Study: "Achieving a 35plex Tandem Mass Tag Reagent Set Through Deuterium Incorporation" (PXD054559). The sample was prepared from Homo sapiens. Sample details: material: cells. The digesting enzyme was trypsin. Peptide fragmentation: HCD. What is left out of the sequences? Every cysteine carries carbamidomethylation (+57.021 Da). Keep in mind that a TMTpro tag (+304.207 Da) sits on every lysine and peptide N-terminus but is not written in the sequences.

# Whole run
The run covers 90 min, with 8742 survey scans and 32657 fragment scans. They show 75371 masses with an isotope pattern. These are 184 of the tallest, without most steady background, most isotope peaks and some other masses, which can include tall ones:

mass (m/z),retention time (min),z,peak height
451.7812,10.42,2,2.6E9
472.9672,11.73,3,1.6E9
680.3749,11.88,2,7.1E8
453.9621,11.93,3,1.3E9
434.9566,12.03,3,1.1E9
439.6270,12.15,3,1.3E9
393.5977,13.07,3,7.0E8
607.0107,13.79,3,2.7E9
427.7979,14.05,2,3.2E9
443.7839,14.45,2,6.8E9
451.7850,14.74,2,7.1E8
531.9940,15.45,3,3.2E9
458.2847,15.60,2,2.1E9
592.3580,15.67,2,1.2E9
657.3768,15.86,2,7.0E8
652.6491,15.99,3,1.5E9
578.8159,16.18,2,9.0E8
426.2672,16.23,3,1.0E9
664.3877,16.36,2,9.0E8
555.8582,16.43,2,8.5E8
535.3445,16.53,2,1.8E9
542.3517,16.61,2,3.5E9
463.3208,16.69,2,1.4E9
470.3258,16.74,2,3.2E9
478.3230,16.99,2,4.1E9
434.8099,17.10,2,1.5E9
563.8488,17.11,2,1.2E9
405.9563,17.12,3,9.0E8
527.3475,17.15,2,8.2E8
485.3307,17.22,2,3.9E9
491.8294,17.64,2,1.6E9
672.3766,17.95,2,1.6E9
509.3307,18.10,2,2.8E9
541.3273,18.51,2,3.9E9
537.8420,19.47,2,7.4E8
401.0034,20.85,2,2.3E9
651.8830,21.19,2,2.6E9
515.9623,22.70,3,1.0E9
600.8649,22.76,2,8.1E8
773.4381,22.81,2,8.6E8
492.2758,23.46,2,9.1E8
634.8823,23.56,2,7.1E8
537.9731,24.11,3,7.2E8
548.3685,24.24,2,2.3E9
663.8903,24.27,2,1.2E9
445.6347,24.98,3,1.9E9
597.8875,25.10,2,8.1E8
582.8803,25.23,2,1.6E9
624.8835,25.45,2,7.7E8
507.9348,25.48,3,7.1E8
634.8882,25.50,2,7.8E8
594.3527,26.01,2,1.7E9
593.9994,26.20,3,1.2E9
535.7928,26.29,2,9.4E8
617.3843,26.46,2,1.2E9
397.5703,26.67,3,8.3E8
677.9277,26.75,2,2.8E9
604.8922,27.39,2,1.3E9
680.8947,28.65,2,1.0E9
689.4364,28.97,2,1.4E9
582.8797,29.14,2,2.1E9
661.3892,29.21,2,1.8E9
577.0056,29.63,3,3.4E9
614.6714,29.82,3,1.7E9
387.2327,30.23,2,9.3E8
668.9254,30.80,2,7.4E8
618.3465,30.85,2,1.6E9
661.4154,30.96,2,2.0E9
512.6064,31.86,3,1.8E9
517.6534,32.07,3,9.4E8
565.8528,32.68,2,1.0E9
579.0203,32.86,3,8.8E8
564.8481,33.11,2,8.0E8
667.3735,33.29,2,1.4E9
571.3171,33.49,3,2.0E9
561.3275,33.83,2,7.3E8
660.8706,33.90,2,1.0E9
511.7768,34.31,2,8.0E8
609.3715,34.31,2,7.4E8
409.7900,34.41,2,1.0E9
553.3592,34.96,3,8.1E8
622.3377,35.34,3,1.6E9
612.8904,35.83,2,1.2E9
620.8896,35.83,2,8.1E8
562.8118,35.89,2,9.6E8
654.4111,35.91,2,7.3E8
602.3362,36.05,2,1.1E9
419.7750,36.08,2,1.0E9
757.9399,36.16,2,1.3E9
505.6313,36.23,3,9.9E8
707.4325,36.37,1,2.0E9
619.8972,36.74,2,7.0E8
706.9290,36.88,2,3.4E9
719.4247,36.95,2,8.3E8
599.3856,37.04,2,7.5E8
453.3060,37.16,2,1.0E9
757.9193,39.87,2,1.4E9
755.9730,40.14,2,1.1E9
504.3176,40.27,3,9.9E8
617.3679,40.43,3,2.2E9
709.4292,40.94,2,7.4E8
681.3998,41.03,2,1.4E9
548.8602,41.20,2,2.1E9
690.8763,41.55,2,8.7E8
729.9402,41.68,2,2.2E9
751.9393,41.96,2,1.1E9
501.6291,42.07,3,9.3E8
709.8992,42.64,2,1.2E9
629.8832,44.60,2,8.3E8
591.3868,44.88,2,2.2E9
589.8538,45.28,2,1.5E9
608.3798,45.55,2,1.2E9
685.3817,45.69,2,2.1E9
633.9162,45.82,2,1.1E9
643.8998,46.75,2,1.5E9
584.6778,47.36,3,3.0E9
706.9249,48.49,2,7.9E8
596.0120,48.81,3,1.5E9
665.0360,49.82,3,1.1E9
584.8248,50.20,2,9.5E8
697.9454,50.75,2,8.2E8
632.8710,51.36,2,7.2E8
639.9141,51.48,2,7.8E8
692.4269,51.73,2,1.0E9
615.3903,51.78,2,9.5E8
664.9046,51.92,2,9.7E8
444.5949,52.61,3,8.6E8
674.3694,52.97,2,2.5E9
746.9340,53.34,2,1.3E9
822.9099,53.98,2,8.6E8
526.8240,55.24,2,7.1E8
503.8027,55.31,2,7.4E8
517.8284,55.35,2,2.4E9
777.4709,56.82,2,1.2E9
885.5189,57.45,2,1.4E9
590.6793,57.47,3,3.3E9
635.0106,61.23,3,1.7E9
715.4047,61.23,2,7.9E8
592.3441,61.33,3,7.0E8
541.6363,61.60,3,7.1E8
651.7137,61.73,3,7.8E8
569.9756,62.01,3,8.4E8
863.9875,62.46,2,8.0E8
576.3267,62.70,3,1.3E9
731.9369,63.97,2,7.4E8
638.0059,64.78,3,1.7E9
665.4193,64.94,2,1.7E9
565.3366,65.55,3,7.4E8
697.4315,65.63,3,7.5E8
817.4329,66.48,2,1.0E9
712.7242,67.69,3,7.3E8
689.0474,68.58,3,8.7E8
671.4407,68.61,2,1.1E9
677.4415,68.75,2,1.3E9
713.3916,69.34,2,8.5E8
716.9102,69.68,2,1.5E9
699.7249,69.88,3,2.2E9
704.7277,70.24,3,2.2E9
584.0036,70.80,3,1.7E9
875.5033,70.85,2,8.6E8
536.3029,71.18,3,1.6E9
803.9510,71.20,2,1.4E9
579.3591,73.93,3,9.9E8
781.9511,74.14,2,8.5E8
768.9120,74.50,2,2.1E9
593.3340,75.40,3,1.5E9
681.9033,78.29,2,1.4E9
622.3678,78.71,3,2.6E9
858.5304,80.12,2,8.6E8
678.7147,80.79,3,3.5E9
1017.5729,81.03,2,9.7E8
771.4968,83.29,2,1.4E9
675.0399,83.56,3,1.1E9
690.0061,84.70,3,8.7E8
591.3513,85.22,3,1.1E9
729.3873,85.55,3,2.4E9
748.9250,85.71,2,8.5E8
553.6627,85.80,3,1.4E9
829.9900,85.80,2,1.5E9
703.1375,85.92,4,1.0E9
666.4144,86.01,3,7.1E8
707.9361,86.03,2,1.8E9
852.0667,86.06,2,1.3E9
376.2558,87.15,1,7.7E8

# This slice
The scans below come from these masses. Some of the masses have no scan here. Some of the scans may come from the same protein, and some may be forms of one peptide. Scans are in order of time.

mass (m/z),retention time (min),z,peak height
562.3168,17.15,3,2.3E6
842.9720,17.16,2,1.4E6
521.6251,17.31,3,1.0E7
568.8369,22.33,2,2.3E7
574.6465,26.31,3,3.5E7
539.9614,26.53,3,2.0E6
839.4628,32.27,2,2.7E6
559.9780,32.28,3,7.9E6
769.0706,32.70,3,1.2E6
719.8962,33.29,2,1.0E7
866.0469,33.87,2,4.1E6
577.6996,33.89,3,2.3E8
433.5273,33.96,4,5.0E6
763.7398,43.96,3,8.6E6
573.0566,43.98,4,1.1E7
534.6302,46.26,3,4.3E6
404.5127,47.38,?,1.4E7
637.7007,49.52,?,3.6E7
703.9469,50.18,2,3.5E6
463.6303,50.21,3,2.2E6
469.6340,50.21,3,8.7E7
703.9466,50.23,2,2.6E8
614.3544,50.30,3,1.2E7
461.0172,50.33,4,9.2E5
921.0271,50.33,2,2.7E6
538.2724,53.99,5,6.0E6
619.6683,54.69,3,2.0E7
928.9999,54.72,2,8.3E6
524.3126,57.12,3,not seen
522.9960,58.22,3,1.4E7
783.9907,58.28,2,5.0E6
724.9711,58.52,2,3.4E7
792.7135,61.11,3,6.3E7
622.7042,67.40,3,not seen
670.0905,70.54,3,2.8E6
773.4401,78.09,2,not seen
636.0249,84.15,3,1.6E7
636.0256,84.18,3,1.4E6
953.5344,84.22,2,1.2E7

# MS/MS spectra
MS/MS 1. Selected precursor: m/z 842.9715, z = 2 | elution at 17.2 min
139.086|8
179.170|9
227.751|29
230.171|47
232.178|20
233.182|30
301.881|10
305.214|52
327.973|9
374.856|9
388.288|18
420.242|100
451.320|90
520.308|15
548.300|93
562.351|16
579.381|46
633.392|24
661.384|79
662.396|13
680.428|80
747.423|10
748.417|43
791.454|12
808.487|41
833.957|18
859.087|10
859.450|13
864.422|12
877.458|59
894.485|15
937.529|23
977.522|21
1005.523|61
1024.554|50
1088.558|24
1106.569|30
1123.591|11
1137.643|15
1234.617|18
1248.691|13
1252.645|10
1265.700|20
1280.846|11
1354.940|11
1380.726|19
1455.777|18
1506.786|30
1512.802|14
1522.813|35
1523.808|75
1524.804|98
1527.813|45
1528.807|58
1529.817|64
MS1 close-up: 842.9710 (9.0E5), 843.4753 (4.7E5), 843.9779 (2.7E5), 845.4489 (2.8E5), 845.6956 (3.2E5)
Putative IDs:
- DQLSEQTQK (prob. 0.99)
From: Uveal autoantigen with coiled-coil domains and ankyrin repeats (UACA, Q9BZF9)
Fragment ions:
* 420.242 = b1
* 548.300 = b2
* 451.320 = y1
* 680.428 = y3
* 661.384 = b3
* 1005.523 = b6
* 877.458 = b5
* 305.214 = intact tag
* 1024.554 = y6
* 579.381 = y2
* 748.417 = b4
* 808.487 = y4
* 1106.569 = b7
* 1088.558 = b7-18
* 633.392 = a3
* 937.529 = y5
* 977.522 = a6
* 1265.700 = y8
* 1234.617 = b8
* 833.957 = parent-18(2+)
* 562.351 = y2-17
* 520.308 = a2
* 1137.643 = y7
* 1248.691 = y8-17
* 859.450 = b5-18
* 791.454 = y4-17

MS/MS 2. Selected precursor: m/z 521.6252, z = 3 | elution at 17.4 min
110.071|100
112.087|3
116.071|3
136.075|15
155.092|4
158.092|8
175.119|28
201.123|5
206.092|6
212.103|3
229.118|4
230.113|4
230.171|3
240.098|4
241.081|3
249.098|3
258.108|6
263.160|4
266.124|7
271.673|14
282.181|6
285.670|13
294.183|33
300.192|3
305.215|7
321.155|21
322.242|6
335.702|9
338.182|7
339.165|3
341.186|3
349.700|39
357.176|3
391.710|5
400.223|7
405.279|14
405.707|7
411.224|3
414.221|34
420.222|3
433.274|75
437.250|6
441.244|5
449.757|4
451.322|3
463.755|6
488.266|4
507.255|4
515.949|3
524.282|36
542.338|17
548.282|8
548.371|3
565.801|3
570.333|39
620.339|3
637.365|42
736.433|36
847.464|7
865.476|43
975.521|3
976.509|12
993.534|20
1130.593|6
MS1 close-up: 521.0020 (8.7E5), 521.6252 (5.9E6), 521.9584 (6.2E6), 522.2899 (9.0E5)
Putative IDs:
- QHQEVISVYR (prob. 0.99)
From: Ankycorbin (RAI14, Q9P0K7)
Fragment ions:
* 110.071 = immonium H
* 433.274 = b1
* 865.476 = y7
* 637.365 = y5
* 570.333 = b2
* 349.700 = b3(2+)
* 524.282 = y4
* 736.433 = y6
* 414.221 = b4(2+)
* 175.119 = y1
* 321.155 = y2-17
* 993.534 = y8
* 542.338 = a2
* 136.075 = immonium Y
* 405.279 = a1
* 285.670 = b2(2+)
* 976.509 = y8-17
* 158.092 = y1-17
* 305.215 = intact tag
* 405.707 = b4-17(2+)
* 847.464 = y7-18
* 338.182 = y2
* 266.124 = int HQ
* 282.181 = int VIS-18
* 258.108 = int QE
* 463.755 = b5(2+)
* 1130.593 = y9
* 437.250 = y3
* 201.123 = int IS
* 240.098 = int QE-18
* 488.266 = y8-18(2+)
* 230.113 = int QE-28
* 229.118 = int EV
* 507.255 = y4-17
* 975.521 = y8-18
* 357.176 = int QEV
* 112.087 = immonium R-17
* 565.801 = y9(2+)
* 300.192 = int VIS
* 420.222 = y3-17
* 341.186 = b3-17(2+)
* 339.165 = int QEV-18
* 620.339 = y5-17
* 515.949 = parent-17(3+)

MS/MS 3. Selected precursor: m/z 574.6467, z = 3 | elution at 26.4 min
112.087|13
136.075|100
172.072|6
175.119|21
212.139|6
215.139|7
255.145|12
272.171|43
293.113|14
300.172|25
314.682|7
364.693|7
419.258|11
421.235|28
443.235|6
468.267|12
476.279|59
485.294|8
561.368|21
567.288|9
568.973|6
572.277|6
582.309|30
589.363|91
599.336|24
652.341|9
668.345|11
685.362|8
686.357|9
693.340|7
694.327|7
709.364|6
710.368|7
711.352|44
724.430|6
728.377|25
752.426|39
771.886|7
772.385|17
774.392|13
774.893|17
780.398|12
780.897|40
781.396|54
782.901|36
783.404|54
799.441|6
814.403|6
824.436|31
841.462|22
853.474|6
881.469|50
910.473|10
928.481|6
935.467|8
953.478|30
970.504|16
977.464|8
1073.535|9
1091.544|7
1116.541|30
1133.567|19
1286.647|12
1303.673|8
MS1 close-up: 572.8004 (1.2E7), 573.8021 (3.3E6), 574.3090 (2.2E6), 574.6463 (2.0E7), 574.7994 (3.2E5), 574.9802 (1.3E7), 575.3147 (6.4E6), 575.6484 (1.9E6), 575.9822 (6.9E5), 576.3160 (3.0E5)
Putative IDs:
- NGLYEIENGRPR (prob. 0.99)
From: ADP-ribose pyrophosphatase, mitochondrial (NUDT9, Q9BW91)
Fragment ions:
* 136.075 = immonium Y
* 589.363 = b3
* 476.279 = b2
* 881.469 = b5
* 711.352 = y6-17
* 272.171 = y2
* 752.426 = b4
* 824.436 = y7-17
* 582.309 = y5-17
* 1116.541 = y9-17
* 953.478 = y8-17
* 421.235 = y7(2+)
* 728.377 = y6
* 300.172 = y5(2+)
* 599.336 = y5
* 841.462 = y7
* 175.119 = y1
* 561.368 = a3
* 1133.567 = y9
* 970.504 = y8
* 293.113 = int YE
* 112.087 = immonium R-17
* 255.145 = y2-17
* 468.267 = y4-17
* 1286.647 = y11-17
* 419.258 = b1
* 652.341 = y11(2+)
* 567.288 = y9(2+)
* 1303.673 = y11
* 485.294 = y4
* 710.368 = y6-18
* 364.693 = y6(2+)
* 724.430 = a4
* 853.474 = a5
* 172.072 = int NG
* 568.973 = parent-17(3+)

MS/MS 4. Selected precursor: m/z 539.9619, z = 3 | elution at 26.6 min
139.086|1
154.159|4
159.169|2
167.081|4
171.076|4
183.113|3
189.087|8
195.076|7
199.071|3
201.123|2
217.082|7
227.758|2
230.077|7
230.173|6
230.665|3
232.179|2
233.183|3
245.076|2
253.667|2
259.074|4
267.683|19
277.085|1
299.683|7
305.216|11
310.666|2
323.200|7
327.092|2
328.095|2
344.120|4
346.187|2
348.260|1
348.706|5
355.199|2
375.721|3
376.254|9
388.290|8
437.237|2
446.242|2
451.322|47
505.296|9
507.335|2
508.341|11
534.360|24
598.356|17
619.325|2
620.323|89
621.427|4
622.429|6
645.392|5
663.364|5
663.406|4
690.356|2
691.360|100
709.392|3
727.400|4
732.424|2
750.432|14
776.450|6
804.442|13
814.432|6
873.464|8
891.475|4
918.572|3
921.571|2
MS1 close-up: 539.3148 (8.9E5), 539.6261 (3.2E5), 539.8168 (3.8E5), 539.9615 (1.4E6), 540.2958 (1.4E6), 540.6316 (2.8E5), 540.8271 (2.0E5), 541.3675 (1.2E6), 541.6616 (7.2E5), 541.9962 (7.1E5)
Putative IDs:
- AEDALSEM[+15.9949]K (prob. 0.99)
From: Ankycorbin (RAI14, Q9P0K7)
Fragment ions:
* 691.360 = b4
* 620.323 = b3
* 451.322 = y1
* 534.360 = y2-64
* 267.683 = y2-64(2+)
* 598.356 = y2
* 750.432 = y4-64
* 804.442 = b5
* 305.216 = intact tag
* 505.296 = b2
* 376.254 = b1
* 189.087 = int SE-28
* 873.464 = b6-18
* 217.082 = int SE
* 299.683 = y2(2+)
* 814.432 = y4
* 776.450 = a5
* 663.364 = a4
* 259.074 = int EM[+15.9949]-18
* 891.475 = b6
* 727.400 = y3
* 663.406 = y3-64
* 183.113 = int LS-18
* 199.071 = int SE-18
* 709.392 = y3-18
* 201.123 = int LS
* 355.199 = y3-18(2+)
* 245.076 = int ED
* 348.260 = a1
* 277.085 = int EM[+15.9949]

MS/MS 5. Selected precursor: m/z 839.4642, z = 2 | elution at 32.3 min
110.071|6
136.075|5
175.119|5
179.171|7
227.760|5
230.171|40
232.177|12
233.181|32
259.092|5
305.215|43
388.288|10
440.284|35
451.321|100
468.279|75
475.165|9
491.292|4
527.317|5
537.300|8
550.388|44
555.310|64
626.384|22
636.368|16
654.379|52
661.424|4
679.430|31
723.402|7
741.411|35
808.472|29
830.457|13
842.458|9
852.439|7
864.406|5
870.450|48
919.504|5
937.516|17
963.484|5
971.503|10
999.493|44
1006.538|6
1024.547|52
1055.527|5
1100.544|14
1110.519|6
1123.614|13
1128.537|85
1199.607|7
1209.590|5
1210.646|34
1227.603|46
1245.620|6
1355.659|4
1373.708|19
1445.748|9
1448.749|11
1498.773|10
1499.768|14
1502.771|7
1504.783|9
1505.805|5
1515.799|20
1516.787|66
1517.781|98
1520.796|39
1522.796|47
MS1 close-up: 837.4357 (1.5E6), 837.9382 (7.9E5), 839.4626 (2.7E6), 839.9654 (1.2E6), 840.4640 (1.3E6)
Putative IDs:
- YSVSEEEVK (prob. 0.99)
From: Uveal autoantigen with coiled-coil domains and ankyrin repeats (UACA, Q9BZF9)
Fragment ions:
* 451.321 = y1
* 1128.537 = b7
* 468.279 = b1
* 555.310 = b2
* 654.379 = b3
* 1024.547 = y6
* 870.450 = b5
* 1227.603 = b8
* 999.493 = b6
* 550.388 = y2
* 305.215 = intact tag
* 440.284 = a1
* 741.411 = b4
* 1210.646 = y8
* 679.430 = y3
* 808.472 = y4
* 626.384 = a3
* 937.516 = y5
* 636.368 = b3-18
* 1100.544 = a7
* 1123.614 = y7
* 830.457 = parent-18(2+)
* 971.503 = a6
* 842.458 = a5
* 475.165 = int SEEE
* 537.300 = b2-18
* 852.439 = b5-18
* 723.402 = b4-18
* 1199.607 = a8
* 1110.519 = b7-18
* 1006.538 = y6-18
* 527.317 = a2
* 1209.590 = b8-18
* 259.092 = int EE
* 919.504 = y5-18
* 136.075 = immonium Y
* 661.424 = y3-18

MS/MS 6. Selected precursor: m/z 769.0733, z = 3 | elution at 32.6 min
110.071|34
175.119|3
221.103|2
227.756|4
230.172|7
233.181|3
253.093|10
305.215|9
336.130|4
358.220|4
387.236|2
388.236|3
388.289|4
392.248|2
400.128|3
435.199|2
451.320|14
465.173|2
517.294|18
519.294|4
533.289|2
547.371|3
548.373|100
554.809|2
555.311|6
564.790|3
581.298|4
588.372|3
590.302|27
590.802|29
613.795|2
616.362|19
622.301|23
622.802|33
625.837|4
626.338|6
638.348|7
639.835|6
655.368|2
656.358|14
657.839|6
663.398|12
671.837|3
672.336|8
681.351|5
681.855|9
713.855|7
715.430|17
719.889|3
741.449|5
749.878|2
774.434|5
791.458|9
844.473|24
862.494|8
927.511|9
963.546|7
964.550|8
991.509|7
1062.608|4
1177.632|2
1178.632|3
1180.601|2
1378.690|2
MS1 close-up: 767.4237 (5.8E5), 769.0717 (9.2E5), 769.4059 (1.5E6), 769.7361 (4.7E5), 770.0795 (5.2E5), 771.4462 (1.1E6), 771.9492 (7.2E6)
Putative IDs:
- PDVVEM[+15.9949]HDVTAQDPK (prob. 0.99)
From: Splicing factor 3B subunit 2 (SF3B2, Q13435)
Fragment ions:
* 548.373 = y2
* 110.071 = immonium H
* 622.802 = b8(2+) 13C
* 844.473 = b5
* 622.301 = b8(2+)
* 616.362 = b3
* 517.294 = b2
* 715.430 = b4
* 451.320 = y1
* 663.398 = y3
* 253.093 = int HD
* 927.511 = b6-64
* 791.458 = y4
* 305.215 = intact tag
* 964.550 = y6 13C
* 862.494 = y5
* 991.509 = b6
* 963.546 = y6
* 774.434 = y4-17
* 1062.608 = y7
* 671.837 = b9(2+)
* 1178.632 = y8 13C
* 564.790 = b7(2+)
* 588.372 = a3
* 400.128 = int M[+15.9949]HD
* 1177.632 = y8

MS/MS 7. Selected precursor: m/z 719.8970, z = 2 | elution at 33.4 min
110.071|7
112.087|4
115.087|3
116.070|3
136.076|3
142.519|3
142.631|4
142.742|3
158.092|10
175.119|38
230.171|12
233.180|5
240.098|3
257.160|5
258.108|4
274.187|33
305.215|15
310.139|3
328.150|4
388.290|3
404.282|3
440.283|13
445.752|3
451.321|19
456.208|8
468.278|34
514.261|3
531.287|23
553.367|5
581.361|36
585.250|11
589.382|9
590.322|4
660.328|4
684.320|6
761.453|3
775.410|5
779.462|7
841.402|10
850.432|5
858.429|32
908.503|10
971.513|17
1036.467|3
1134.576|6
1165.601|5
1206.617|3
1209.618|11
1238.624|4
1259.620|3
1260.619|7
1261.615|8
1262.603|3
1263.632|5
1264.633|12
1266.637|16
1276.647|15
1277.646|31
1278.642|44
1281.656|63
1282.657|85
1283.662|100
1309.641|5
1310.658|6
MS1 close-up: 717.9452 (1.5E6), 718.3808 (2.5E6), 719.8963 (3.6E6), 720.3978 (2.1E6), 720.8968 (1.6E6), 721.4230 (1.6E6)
Putative IDs:
- YLPTEQEVR (prob. 0.99)
From: FAD-dependent oxidoreductase domain-containing protein 2 (FOXRED2, Q8IWF2)
Fragment ions:
* 175.119 = y1
* 581.361 = b2
* 468.278 = b1
* 274.187 = y2
* 858.429 = y7
* 531.287 = y4
* 971.513 = y8
* 305.215 = intact tag
* 440.283 = a1
* 585.250 = int PTEQE
* 908.503 = b5
* 841.402 = y7-17
* 158.092 = y1-17
* 456.208 = int PTEQ
* 779.462 = b4
* 684.320 = int PTEQEV
* 1165.601 = b7
* 257.160 = y2-17
* 553.367 = a2
* 660.328 = y5
* 328.150 = int PTE
* 112.087 = immonium R-17
* 761.453 = b4-18
* 310.139 = int PTE-18
* 136.076 = immonium Y
* 514.261 = y4-17

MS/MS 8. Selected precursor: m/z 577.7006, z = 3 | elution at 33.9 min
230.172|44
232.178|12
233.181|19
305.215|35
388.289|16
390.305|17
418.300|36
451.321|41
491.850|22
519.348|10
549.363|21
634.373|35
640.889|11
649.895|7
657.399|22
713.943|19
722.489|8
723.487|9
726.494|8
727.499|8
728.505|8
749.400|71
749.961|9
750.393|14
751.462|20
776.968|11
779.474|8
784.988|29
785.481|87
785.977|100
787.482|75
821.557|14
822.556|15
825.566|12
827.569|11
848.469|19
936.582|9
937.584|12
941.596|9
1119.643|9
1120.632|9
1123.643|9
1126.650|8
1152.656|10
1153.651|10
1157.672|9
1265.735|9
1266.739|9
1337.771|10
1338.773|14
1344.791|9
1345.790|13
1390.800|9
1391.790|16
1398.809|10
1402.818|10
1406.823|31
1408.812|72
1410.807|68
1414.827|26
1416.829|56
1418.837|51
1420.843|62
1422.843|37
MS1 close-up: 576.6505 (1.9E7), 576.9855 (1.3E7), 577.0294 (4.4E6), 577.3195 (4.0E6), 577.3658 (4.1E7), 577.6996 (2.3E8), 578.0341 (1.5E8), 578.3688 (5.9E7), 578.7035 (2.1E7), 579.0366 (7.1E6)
Putative IDs:
- LTDDVKK (prob. 0.99)
From: Splicing factor 3B subunit 2 (SF3B2, Q13435)
Fragment ions:
* 749.400 = b4
* 451.321 = y1
* 418.300 = b1
* 634.373 = b3
* 305.215 = intact tag
* 491.850 = y3(2+)
* 657.399 = y6(2+)
* 549.363 = y4(2+)
* 848.469 = b5
* 390.305 = a1
* 640.889 = b6(2+)
* 519.348 = b2

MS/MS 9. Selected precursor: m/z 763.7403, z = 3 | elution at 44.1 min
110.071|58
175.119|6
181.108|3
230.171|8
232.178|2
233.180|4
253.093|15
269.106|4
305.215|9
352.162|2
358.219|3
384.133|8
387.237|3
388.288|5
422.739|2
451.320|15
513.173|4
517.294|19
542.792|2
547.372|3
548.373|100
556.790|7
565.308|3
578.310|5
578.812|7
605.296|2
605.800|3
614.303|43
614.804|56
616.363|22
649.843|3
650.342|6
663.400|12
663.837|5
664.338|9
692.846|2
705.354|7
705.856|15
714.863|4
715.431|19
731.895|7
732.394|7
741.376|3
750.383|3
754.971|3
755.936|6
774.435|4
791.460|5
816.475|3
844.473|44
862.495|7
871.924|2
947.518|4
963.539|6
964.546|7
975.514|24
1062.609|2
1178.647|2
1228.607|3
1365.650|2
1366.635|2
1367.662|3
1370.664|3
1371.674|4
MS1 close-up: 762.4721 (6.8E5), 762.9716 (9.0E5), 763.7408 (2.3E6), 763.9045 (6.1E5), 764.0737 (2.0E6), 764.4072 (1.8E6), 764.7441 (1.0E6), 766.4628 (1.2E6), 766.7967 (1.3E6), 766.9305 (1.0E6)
Against scan 6, the neutral mass is about 16.00 Da lighter. Shared peaks include scan 6's b5, y1, y2, y3, y4, y5, y6 and y7. Shifted by that mass, divided by the ion's charge: scan 6's b6 to 975.514, b7(2+) to 556.790, b8(2+) to 614.303, b9(2+) to 663.837.
Putative IDs:
- PDVVEMHDVTAQDPK (prob. 0.99)
From: Splicing factor 3B subunit 2 (SF3B2, Q13435)
Fragment ions:
* 548.373 = y2
* 110.071 = immonium H
* 614.804 = b8(2+) 13C
* 844.473 = b5
* 614.303 = b8(2+)
* 975.514 = b6
* 616.363 = b3
* 517.294 = b2
* 715.431 = b4
* 253.093 = int HD
* 451.320 = y1
* 663.400 = y3
* 305.215 = intact tag
* 384.133 = int MHD
* 705.354 = b10-18(2+)
* 556.790 = b7(2+)
* 862.495 = y5
* 964.546 = y6 13C
* 963.539 = y6
* 791.460 = y4
* 663.837 = b9(2+)
* 774.435 = y4-17
* 513.173 = int EMHD
* 714.863 = y10-17(2+)
* 947.518 = a6
* 269.106 = int MH
* 605.800 = b8-18(2+) 13C
* 816.475 = a5
* 605.296 = b8-18(2+)
* 352.162 = int HDV
* 1062.609 = y7

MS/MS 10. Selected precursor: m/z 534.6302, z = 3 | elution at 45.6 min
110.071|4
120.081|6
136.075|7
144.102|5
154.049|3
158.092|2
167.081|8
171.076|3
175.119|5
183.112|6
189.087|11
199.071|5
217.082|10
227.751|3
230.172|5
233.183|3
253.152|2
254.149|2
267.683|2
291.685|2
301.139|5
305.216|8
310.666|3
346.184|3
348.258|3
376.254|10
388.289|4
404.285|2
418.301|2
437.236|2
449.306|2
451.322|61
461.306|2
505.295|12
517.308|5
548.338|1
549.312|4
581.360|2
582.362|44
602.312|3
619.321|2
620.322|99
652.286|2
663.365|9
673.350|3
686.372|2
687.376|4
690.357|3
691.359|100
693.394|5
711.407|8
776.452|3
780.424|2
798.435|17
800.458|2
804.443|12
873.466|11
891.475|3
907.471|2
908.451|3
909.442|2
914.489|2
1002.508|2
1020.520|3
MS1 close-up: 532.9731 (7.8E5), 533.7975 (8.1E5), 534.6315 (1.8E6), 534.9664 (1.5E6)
Compared with scan 4, this peptide measures about 16.00 Da lighter. The peaks in common include scan 4's b1, b2, b3, b4, b5, b6 and y1. Moved by the same mass, divided by the ion's charge: that scan's y2 to 582.362, y2(2+) to 291.685, y3 to 711.407, y4 to 798.435.
Putative IDs:
- AEDALSEMK (prob. 0.99)
From: Ankycorbin (RAI14, Q9P0K7)
Fragment ions:
* 691.359 = b4
* 620.322 = b3
* 451.322 = y1
* 582.362 = y2
* 798.435 = y4
* 804.443 = b5
* 505.295 = b2
* 873.466 = b6-18
* 189.087 = int SE-28
* 217.082 = int SE
* 376.254 = b1
* 663.365 = a4
* 711.407 = y3
* 305.216 = intact tag
* 199.071 = int SE-18
* 693.394 = y3-18
* 776.452 = a5
* 673.350 = b4-18
* 602.312 = b3-18
* 1020.520 = b7
* 348.258 = a1
* 891.475 = b6
* 291.685 = y2(2+)
* 1002.508 = b7-18
* 780.424 = y4-18

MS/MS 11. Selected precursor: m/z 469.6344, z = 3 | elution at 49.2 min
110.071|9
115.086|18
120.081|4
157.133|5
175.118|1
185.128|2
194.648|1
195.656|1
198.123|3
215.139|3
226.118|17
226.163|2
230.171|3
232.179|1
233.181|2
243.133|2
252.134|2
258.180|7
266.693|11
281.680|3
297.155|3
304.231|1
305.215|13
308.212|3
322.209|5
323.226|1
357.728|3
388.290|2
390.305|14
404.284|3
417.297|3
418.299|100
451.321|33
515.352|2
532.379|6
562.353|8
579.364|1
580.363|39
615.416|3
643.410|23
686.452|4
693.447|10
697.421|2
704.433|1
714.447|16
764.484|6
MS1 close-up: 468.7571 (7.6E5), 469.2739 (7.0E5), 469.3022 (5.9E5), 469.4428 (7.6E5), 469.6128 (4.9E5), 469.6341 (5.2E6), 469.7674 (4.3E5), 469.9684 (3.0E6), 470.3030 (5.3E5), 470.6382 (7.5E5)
Putative IDs:
- IPQALEK (prob. 0.99)
From: Splicing factor 3B subunit 2 (SF3B2, Q13435)
Fragment ions:
* 418.299 = b1
* 580.363 = y2
* 451.321 = y1
* 643.410 = b3
* 226.118 = int PQ
* 714.447 = b4
* 390.305 = a1
* 305.215 = intact tag
* 693.447 = y3
* 562.353 = y2-18
* 764.484 = y4
* 157.133 = int AL-28
* 686.452 = a4
* 615.416 = a3
* 297.155 = int PQA
* 215.139 = int LE-28
* 281.680 = y2-18(2+)
* 198.123 = int PQ-28
* 697.421 = b4-17
* 515.352 = b2
* 185.128 = int AL
* 243.133 = int LE
* 226.163 = y1(2+)

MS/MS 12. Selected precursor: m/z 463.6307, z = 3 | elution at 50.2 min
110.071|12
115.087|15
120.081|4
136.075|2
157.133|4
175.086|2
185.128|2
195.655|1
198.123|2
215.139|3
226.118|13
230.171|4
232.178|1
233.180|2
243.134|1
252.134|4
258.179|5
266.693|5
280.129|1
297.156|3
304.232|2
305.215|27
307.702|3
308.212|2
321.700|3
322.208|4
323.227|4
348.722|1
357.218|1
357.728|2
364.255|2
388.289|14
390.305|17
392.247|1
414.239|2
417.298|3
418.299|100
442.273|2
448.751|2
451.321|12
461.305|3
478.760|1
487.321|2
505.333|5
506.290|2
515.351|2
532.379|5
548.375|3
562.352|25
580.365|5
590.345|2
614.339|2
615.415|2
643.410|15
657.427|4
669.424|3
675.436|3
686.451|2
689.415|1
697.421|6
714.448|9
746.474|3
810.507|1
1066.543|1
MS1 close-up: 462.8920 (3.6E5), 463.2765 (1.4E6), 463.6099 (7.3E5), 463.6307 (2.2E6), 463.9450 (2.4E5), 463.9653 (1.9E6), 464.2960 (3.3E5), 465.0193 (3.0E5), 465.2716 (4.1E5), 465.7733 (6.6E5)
Compared with scan 11, the neutral mass is about 18.01 Da lighter. The peaks in common include scan 11's b1, b2, b3, b4 and y1. Moved by the same mass: that scan's y2 to 562.352, y3 to 675.436, y4 to 746.474.
Putative IDs:
- IPQALE[-18.0106]K (prob. 0.80)
From: Splicing factor 3B subunit 2 (SF3B2, Q13435), if the peptide is right
Fragment ions:
* 418.299 = b1
* 305.215 = intact tag
* 562.352 = y2
* 390.305 = a1
* 643.410 = b3
* 226.118 = int PQ
* 451.321 = y1
* 714.448 = b4
* 697.421 = b4-17
* 157.133 = int AL-28
* 657.427 = y3-18
* 746.474 = y4
* 675.436 = y3
* 297.156 = int PQA
* 515.351 = b2
* 686.451 = a4
* 185.128 = int AL
* 198.123 = int PQ-28
* 615.415 = a3
* 810.507 = b5-17

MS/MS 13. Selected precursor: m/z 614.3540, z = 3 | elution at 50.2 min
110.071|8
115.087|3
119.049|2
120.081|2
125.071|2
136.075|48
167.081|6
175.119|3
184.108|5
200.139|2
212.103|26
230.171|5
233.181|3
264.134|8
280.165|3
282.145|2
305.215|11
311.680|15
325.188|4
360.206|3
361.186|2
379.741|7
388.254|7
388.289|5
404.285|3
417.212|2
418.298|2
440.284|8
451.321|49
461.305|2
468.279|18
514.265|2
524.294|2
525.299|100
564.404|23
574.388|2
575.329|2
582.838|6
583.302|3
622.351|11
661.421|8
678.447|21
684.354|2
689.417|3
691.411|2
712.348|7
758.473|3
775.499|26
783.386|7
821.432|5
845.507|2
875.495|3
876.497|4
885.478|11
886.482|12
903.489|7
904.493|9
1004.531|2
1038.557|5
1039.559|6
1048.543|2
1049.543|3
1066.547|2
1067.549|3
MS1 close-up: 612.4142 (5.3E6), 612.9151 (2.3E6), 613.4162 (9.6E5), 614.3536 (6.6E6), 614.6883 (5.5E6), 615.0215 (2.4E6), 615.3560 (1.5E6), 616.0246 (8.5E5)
Putative IDs:
- YGPPPSYPNLK (prob. 0.99)
From: Splicing factor 3B subunit 2 (SF3B2, Q13435)
Fragment ions:
* 525.299 = b2
* 451.321 = y1
* 136.075 = immonium Y
* 775.499 = y4
* 212.103 = int PN
* 564.404 = y2
* 678.447 = y3
* 468.279 = b1
* 886.482 = b6-18 13C
* 885.478 = b6-18
* 622.351 = b3
* 305.215 = intact tag
* 440.284 = a1
* 264.134 = int PPS-18
* 661.421 = y3-17
* 903.489 = b6
* 388.254 = y4(2+)
* 379.741 = y4-17(2+)
* 184.108 = int PN-28
* 1038.557 = a7
* 325.188 = int PNL
* 875.495 = a6
* 758.473 = y4-17
* 282.145 = int PPS
* 1066.547 = b7
* 1048.543 = b7-18

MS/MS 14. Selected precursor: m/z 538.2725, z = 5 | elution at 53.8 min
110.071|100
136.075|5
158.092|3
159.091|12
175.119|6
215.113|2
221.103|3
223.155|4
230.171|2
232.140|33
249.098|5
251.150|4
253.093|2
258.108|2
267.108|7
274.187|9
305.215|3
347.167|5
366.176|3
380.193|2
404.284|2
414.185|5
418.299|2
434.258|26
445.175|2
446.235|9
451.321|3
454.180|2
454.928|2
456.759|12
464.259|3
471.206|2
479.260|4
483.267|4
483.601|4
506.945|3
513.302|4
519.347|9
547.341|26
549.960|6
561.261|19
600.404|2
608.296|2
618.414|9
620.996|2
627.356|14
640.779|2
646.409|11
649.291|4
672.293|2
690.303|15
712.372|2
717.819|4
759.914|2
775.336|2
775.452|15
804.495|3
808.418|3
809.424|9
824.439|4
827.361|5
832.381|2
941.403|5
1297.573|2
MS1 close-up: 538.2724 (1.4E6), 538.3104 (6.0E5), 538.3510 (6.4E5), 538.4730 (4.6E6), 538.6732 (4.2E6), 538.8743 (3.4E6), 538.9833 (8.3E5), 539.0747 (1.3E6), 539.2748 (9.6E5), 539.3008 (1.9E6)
Putative IDs:
- EIVEHLLDHGAEVNHEDVDGR (prob. 0.99)
From: Ankyrin repeat domain-containing protein 50 (ANKRD50, Q9ULJ7)
Fragment ions:
* 110.071 = immonium H
* 232.140 = y2
* 547.341 = b2
* 434.258 = b1
* 561.261 = y5
* 690.303 = y6
* 775.452 = b4
* 627.356 = b8(2+)
* 456.759 = b5(2+)
* 646.409 = b3
* 446.235 = y4
* 618.414 = a3
* 519.347 = a2
* 267.108 = int EH
* 549.960 = b12(3+)
* 175.119 = y1
* 414.185 = y7(2+)
* 941.403 = y8
* 249.098 = int EH-18
* 827.361 = y7
* 347.167 = y3
* 649.291 = y12(2+)
* 513.302 = b6(2+)
* 479.260 = int IVEH
* 824.439 = b12(2+)
* 483.601 = b10(3+) 13C
* 251.150 = int HL
* 223.155 = int HL-28
* 483.267 = b10(3+)
* 717.819 = y13(2+)
* 305.215 = intact tag
* 464.259 = b9(3+)
* 158.092 = y1-17
* 506.945 = b11(3+)
* 366.176 = int VEH
* 672.293 = y6-18
* 258.108 = int GAE
* 380.193 = int EHL
* 253.093 = int DH
* 471.206 = y8(2+)
* 640.779 = y12-17(2+)
* 215.113 = y2-17
* 1297.573 = y12
* 775.336 = y14(2+)
* 759.914 = b11(2+)
* 620.996 = b14(3+)

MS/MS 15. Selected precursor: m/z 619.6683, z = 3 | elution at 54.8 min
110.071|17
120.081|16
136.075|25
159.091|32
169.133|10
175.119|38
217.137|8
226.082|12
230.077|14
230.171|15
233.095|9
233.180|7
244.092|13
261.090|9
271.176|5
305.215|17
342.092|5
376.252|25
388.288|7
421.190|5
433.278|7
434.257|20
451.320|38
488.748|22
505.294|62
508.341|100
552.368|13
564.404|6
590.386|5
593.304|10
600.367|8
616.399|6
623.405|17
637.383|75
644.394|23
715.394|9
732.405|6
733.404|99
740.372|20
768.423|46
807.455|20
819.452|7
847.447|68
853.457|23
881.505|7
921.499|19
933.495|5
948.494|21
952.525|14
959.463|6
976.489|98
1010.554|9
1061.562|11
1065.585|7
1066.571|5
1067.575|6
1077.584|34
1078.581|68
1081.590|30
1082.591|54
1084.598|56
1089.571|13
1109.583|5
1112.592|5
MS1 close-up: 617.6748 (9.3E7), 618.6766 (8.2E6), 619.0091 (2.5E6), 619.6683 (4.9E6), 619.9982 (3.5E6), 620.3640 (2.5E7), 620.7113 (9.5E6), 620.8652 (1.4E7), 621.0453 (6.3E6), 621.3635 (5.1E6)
Putative IDs:
- AELDNELMEGK (prob. 0.99)
From: Serine/threonine-protein kinase PRP4 homolog (PRP4K, Q13523)
Fragment ions:
* 508.341 = y2
* 733.404 = b4
* 976.489 = b6
* 637.383 = y3
* 847.447 = b5
* 505.294 = b2
* 768.423 = y4
* 451.320 = y1
* 376.252 = b1
* 948.494 = a6
* 305.215 = intact tag
* 230.077 = int DN
* 244.092 = int NE
* 1089.571 = b7
* 226.082 = int NE-18
* 1010.554 = y6
* 715.394 = b4-18
* 261.090 = int ME
* 233.095 = int ME-28
* 600.367 = b3-18
* 881.505 = y5
* 819.452 = a5
* 959.463 = b6-17
* 590.386 = a3

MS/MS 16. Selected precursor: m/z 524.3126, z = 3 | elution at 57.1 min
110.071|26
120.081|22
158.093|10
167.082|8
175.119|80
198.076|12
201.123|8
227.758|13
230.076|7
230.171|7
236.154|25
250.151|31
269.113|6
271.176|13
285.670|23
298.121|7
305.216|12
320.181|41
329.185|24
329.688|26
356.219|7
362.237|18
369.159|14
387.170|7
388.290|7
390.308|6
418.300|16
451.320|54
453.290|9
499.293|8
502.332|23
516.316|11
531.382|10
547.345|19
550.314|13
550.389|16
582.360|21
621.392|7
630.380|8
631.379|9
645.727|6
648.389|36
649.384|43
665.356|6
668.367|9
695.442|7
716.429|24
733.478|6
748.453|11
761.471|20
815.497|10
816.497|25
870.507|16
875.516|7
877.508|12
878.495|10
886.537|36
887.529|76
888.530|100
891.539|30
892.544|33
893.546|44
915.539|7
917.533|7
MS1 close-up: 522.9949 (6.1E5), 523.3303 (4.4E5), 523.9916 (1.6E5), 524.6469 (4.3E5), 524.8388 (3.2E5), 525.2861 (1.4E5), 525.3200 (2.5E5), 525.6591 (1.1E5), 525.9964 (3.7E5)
Putative IDs:
- GHASVVSLLIDR (prob. 0.99)
From: Ankyrin repeat domain-containing protein 50 (ANKRD50, Q9ULJ7)
Fragment ions:
* 175.119 = y1
* 320.181 = b4-18(2+)
* 250.151 = b2(2+)
* 110.071 = immonium H
* 716.429 = y6
* 329.185 = b4(2+)
* 285.670 = b3(2+)
* 362.237 = b1
* 305.216 = intact tag
* 516.316 = y4
* 815.497 = y7
* 158.093 = y1-17
* 499.293 = b2

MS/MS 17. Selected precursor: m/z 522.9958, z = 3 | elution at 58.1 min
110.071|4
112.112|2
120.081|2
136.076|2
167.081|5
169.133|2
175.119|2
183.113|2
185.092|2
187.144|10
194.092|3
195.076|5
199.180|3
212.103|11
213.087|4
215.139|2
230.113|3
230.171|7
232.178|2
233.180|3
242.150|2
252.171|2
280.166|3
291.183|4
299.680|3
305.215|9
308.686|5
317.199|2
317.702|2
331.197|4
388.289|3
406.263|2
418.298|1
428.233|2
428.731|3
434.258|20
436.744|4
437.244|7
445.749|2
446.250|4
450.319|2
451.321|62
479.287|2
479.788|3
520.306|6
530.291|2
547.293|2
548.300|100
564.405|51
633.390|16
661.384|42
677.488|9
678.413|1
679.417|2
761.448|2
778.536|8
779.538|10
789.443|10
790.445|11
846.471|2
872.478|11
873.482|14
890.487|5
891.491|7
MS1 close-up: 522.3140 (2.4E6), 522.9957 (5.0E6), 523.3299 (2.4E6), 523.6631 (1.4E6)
Putative IDs:
- ENIQTLLK (prob. 0.99)
From: Ankycorbin (RAI14, Q9P0K7)
Fragment ions:
* 548.300 = b2
* 451.321 = y1
* 564.405 = y2
* 661.384 = b3
* 434.258 = b1
* 633.390 = a3
* 212.103 = int QT-18
* 872.478 = b5-18
* 789.443 = b4
* 187.144 = int TL-28
* 305.215 = intact tag
* 677.488 = y3
* 778.536 = y4
* 520.306 = a2
* 890.487 = b5
* 230.113 = int QT
* 215.139 = int TL
* 530.291 = b2-18
* 406.263 = a1
* 761.448 = a4
* 242.150 = int IQ

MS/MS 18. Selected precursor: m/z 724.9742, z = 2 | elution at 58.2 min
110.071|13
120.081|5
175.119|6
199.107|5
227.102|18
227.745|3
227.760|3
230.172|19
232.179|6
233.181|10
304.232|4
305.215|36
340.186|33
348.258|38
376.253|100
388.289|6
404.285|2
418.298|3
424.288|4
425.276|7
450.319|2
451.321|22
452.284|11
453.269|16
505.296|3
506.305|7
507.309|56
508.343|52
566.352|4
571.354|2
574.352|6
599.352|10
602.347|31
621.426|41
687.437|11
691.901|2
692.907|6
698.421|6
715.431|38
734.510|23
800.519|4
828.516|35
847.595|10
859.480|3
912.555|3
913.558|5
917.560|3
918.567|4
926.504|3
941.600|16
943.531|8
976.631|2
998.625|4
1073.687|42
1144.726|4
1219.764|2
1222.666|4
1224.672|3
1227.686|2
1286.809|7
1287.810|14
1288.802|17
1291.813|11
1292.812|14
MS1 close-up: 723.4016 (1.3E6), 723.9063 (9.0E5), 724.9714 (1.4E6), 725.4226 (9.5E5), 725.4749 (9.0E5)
Putative IDs:
- APEIIIGK (prob. 0.99)
From: Serine/threonine-protein kinase PRP4 homolog (PRP4K, Q13523)
Fragment ions:
* 376.253 = b1
* 508.343 = y2
* 1073.687 = y7
* 621.426 = y3
* 348.258 = a1
* 715.431 = b4
* 305.215 = intact tag
* 828.516 = b5
* 340.186 = int PEI
* 602.347 = b3
* 734.510 = y4
* 451.321 = y1
* 227.102 = int PE
* 941.600 = b6
* 453.269 = int PEII
* 687.437 = a4
* 847.595 = y5
* 574.352 = a3
* 199.107 = int PE-28
* 800.519 = a5
* 998.625 = b7
* 566.352 = int PEIII
* 976.631 = y6

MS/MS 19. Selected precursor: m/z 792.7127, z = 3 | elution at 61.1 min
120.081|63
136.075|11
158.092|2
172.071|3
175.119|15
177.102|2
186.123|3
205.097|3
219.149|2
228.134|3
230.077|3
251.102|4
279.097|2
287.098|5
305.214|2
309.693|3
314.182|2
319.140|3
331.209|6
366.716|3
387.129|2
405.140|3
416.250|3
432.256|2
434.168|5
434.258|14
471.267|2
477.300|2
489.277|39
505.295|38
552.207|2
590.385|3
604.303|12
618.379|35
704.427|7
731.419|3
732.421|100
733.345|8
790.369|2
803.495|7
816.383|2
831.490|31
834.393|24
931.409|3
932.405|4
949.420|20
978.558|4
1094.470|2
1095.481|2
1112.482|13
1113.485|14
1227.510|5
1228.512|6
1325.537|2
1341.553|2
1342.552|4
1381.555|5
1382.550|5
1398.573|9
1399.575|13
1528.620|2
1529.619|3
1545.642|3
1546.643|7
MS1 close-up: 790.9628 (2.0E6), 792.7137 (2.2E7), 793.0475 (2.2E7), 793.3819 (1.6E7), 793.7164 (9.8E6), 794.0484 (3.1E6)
Putative IDs:
- EALNVFGNDYDTEDGTGVR (prob. 0.99)
From: UDP-glucose 4-epimerase (GALE, Q14376)
Fragment ions:
* 732.421 = b4
* 120.081 = immonium F
* 489.277 = y5
* 505.295 = b2
* 618.379 = b3
* 831.490 = b5
* 834.393 = y8
* 949.420 = y9
* 175.119 = y1
* 434.258 = b1
* 1113.485 = y10 13C
* 1112.482 = y10
* 1399.575 = y13 13C
* 604.303 = y6
* 136.075 = immonium Y
* 1398.573 = y13
* 733.345 = y7
* 704.427 = a4
* 803.495 = a5
* 1228.512 = y11 13C
* 331.209 = y3
* 1227.510 = y11
* 1382.550 = y13-17 13C
* 434.168 = int FGND
* 287.098 = int GND
* 1381.555 = y13-17
* 251.102 = int DY-28
* 978.558 = b6
* 932.405 = y9-18 13C
* 931.409 = y9-18
* 590.385 = a3
* 205.097 = int FG
* 230.077 = int ND
* 172.071 = int GN
* 228.134 = int LN
* 319.140 = int FGN
* 1529.619 = y14-17 13C
* 1545.642 = y14
* 279.097 = int DY
* 158.092 = y1-17
* 477.300 = a2
* 1095.481 = y10-18 13C
* 314.182 = y3-17
* 816.383 = y8-18
* 1341.553 = y12
* 305.214 = intact tag
* 432.256 = y4
* 1528.620 = y14-17
* 177.102 = int FG-28
* 1094.470 = y10-18
* 471.267 = y5-18

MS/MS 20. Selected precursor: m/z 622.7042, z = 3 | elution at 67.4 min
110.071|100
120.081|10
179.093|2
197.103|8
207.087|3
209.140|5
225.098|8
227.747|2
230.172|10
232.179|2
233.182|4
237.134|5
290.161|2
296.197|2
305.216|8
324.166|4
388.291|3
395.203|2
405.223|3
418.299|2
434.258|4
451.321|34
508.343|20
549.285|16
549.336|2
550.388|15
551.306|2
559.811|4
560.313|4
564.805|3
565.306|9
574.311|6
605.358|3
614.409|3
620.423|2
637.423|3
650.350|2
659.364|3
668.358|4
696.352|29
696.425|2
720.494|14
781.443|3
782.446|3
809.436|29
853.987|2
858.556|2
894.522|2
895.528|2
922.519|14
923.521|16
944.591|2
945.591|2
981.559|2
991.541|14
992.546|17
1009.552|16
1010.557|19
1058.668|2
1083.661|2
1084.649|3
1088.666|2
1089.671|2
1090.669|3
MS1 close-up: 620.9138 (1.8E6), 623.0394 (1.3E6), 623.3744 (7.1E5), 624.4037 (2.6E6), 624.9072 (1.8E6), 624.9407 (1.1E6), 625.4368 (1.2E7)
Putative IDs:
- EDFLLSHVAVK (prob. 0.99)
From: Zinc finger protein 335 (ZNF335, Q9H4Z2)
Fragment ions:
* 110.071 = immonium H
* 451.321 = y1
* 696.352 = b3
* 809.436 = b4
* 1010.557 = b6 13C
* 992.546 = b6-18 13C
* 549.285 = b2
* 1009.552 = b6
* 923.521 = b5 13C
* 550.388 = y2
* 991.541 = b6-18
* 720.494 = y4
* 922.519 = b5
* 120.081 = immonium F
* 305.216 = intact tag
* 225.098 = int SH
* 197.103 = int SH-28
* 237.134 = int HV
* 209.140 = int HV-28
* 434.258 = b1
* 668.358 = a3
* 324.166 = int SHV
* 564.805 = b7-18(2+)
* 781.443 = a4
* 207.087 = int SH-18
* 981.559 = a6
* 895.528 = a5 13C
* 944.591 = y6
* 894.522 = a5
* 395.203 = int SHVA

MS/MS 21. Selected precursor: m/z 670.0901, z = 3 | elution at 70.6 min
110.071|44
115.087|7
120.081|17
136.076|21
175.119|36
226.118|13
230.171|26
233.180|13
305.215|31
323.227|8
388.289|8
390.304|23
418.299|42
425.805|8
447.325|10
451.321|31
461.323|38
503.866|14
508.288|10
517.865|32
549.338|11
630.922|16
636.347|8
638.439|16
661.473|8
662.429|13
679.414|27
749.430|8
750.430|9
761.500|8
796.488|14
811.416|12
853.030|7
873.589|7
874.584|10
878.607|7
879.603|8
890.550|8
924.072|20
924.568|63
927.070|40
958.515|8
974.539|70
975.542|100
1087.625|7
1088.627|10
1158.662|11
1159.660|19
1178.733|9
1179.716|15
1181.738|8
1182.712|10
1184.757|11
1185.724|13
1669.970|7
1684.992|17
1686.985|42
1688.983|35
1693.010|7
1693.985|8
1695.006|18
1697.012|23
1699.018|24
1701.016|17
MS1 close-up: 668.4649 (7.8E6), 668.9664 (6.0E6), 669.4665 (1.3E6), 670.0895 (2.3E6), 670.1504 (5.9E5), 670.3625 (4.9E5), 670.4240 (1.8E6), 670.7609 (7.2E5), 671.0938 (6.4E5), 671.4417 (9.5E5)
Putative IDs:
- IKAIPQLQGYLR (prob. 0.99)
From: Large ribosomal subunit protein eL6 (RPL6, Q02878)
Fragment ions:
* 974.539 = y8
* 418.299 = b1
* 461.323 = b3(2+)
* 175.119 = y1
* 517.865 = b4(2+)
* 305.215 = intact tag
* 390.304 = a1
* 136.076 = immonium Y
* 1158.662 = y10
* 508.288 = y4
* 749.430 = y6
* 425.805 = b2(2+)
* 636.347 = y5
* 1087.625 = y9

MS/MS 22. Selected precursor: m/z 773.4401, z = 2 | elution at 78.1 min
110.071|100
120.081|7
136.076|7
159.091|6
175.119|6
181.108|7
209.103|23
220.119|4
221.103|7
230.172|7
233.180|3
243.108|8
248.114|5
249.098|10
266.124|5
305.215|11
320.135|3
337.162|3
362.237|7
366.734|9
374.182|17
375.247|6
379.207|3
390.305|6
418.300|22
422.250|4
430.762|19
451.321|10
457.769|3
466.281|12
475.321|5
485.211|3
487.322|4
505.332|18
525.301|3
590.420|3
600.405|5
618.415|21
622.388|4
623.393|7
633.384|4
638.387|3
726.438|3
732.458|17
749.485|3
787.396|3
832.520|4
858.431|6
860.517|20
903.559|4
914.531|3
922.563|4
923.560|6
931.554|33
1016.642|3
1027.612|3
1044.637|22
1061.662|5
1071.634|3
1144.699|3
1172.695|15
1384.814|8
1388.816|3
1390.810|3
Putative IDs:
- ISINQALQHAF (prob. 0.99)
From: Serine/threonine-protein kinase PRP4 homolog (PRP4K, Q13523)
Fragment ions:
* 110.071 = immonium H
* 931.554 = b6
* 209.103 = int HA
* 1044.637 = b7
* 418.300 = b1
* 618.415 = b3
* 860.517 = b5
* 505.332 = b2
* 374.182 = y3
* 732.458 = b4
* 1172.695 = b8
* 305.215 = intact tag
* 243.108 = int NQ
* 181.108 = int HA-28
* 120.081 = immonium F
* 390.305 = a1
* 266.124 = int QH
* 600.405 = b3-18
* 832.520 = a5
* 903.559 = a6
* 487.322 = b2-18
* 590.420 = a3
* 914.531 = b6-17
* 485.211 = y4-17
* 337.162 = int QHA
* 1144.699 = a8
* 1027.612 = b7-17
* 379.207 = int LQH
* 1016.642 = a7

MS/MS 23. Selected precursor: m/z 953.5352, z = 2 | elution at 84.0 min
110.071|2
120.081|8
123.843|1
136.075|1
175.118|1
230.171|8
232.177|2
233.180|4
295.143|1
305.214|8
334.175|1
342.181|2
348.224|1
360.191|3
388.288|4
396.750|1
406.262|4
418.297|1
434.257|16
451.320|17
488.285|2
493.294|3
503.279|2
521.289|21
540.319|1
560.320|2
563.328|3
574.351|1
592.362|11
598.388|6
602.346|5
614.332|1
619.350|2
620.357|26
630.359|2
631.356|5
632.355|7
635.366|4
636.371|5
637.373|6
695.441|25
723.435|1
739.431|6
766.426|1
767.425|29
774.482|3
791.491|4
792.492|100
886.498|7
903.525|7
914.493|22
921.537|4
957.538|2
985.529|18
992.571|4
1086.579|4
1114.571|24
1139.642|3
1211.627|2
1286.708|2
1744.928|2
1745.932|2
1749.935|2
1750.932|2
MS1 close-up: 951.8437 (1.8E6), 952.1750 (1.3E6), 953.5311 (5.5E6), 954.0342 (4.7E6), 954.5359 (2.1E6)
Putative IDs:
- ESVFFAEPPFK (prob. 0.99)
From: Ankycorbin (RAI14, Q9P0K7)
Fragment ions:
* 792.492 = y4
* 767.425 = b4
* 620.357 = b3
* 695.441 = y3
* 1114.571 = b7
* 914.493 = b5
* 521.289 = b2
* 985.529 = b6
* 451.320 = y1
* 434.257 = b1
* 592.362 = a3
* 120.081 = immonium F
* 305.214 = intact tag
* 903.525 = y5-18
* 886.498 = a5
* 739.431 = a4
* 598.388 = y2
* 602.346 = b3-18
* 921.537 = y5
* 992.571 = y6
* 1086.579 = a7
* 406.262 = a1
* 1139.642 = y7
* 493.294 = a2
* 774.482 = y4-18
* 957.538 = a6
* 503.279 = b2-18
* 1211.627 = b8
* 342.181 = int PPF
* 1286.708 = y8
* 295.143 = int FF
* 334.175 = int SVF

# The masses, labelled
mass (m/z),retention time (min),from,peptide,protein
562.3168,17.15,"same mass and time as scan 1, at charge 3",DQLSEQTQK,UACA
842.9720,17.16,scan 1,DQLSEQTQK,UACA
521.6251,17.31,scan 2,QHQEVISVYR,RAI14
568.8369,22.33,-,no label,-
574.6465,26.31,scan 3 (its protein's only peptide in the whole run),NGLYEIENGRPR,NUDT9 (rests on one peptide)
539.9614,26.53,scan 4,AEDALSEM[+15.9949]K,RAI14
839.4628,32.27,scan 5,YSVSEEEVK,UACA
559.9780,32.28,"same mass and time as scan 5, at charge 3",YSVSEEEVK,UACA
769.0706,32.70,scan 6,PDVVEM[+15.9949]HDVTAQDPK,SF3B2
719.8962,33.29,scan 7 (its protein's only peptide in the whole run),YLPTEQEVR,FOXRED2 (rests on one peptide)
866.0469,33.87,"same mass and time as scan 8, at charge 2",LTDDVKK,SF3B2
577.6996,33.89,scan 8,LTDDVKK,SF3B2
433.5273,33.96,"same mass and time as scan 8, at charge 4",LTDDVKK,SF3B2
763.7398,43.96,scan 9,PDVVEMHDVTAQDPK,SF3B2
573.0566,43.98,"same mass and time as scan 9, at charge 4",PDVVEMHDVTAQDPK,SF3B2
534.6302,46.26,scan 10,AEDALSEMK,RAI14
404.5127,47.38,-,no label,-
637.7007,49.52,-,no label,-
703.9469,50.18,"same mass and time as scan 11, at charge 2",IPQALEK,SF3B2
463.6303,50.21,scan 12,IPQALE[-18.0106]K (uncertain),"SF3B2, if the peptide is right"
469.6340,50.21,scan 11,IPQALEK,SF3B2
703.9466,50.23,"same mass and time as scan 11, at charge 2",IPQALEK,SF3B2
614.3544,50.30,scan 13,YGPPPSYPNLK,SF3B2
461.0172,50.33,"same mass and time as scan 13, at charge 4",YGPPPSYPNLK,SF3B2
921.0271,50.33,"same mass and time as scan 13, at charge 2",YGPPPSYPNLK,SF3B2
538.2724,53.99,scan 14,EIVEHLLDHGAEVNHEDVDGR,ANKRD50
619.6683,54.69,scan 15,AELDNELMEGK,PRP4K
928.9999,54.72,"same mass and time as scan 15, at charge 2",AELDNELMEGK,PRP4K
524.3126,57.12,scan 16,GHASVVSLLIDR,ANKRD50
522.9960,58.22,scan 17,ENIQTLLK,RAI14
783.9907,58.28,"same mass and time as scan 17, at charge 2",ENIQTLLK,RAI14
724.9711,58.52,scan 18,APEIIIGK,PRP4K
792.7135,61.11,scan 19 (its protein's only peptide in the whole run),EALNVFGNDYDTEDGTGVR,GALE (rests on one peptide)
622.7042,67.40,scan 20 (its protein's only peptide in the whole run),EDFLLSHVAVK,ZNF335 (rests on one peptide)
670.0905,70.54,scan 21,IKAIPQLQGYLR,RPL6
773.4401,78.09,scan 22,ISINQALQHAF,PRP4K
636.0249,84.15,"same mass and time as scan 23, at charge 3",ESVFFAEPPFK,RAI14
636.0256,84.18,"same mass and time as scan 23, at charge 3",ESVFFAEPPFK,RAI14
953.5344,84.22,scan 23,ESVFFAEPPFK,RAI14

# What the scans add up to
- Scans 1 and 5: 2 peptides of Uveal autoantigen with coiled-coil domains and ankyrin repeats (UACA, Q9BZF9). These scans cover residues 1007-1024 of its 1416 residues.
- Scans 2, 4, 10, 17 and 23: 4 peptides of Ankycorbin (RAI14, Q9P0K7). These scans cover residues 303-313, 695-703, 836-843 and 938-947 of its 980 residues.
- Scans 6, 8, 9, 11 and 13: 4 peptides of Splicing factor 3B subunit 2 (SF3B2, Q13435). These scans cover residues 269-275, 395-401, 472-486 and 639-649 of its 895 residues. Scan 12 may belong here too.
- Scans 14 and 16: 2 peptides of Ankyrin repeat domain-containing protein 50 (ANKRD50, Q9ULJ7). These scans cover residues 691-711 and 726-737 of its 1429 residues.
- Scans 15, 18 and 22: 3 peptides of Serine/threonine-protein kinase PRP4 homolog (PRP4K, Q13523). These scans cover residues 118-128, 857-864 and 992-1002 of its 1007 residues.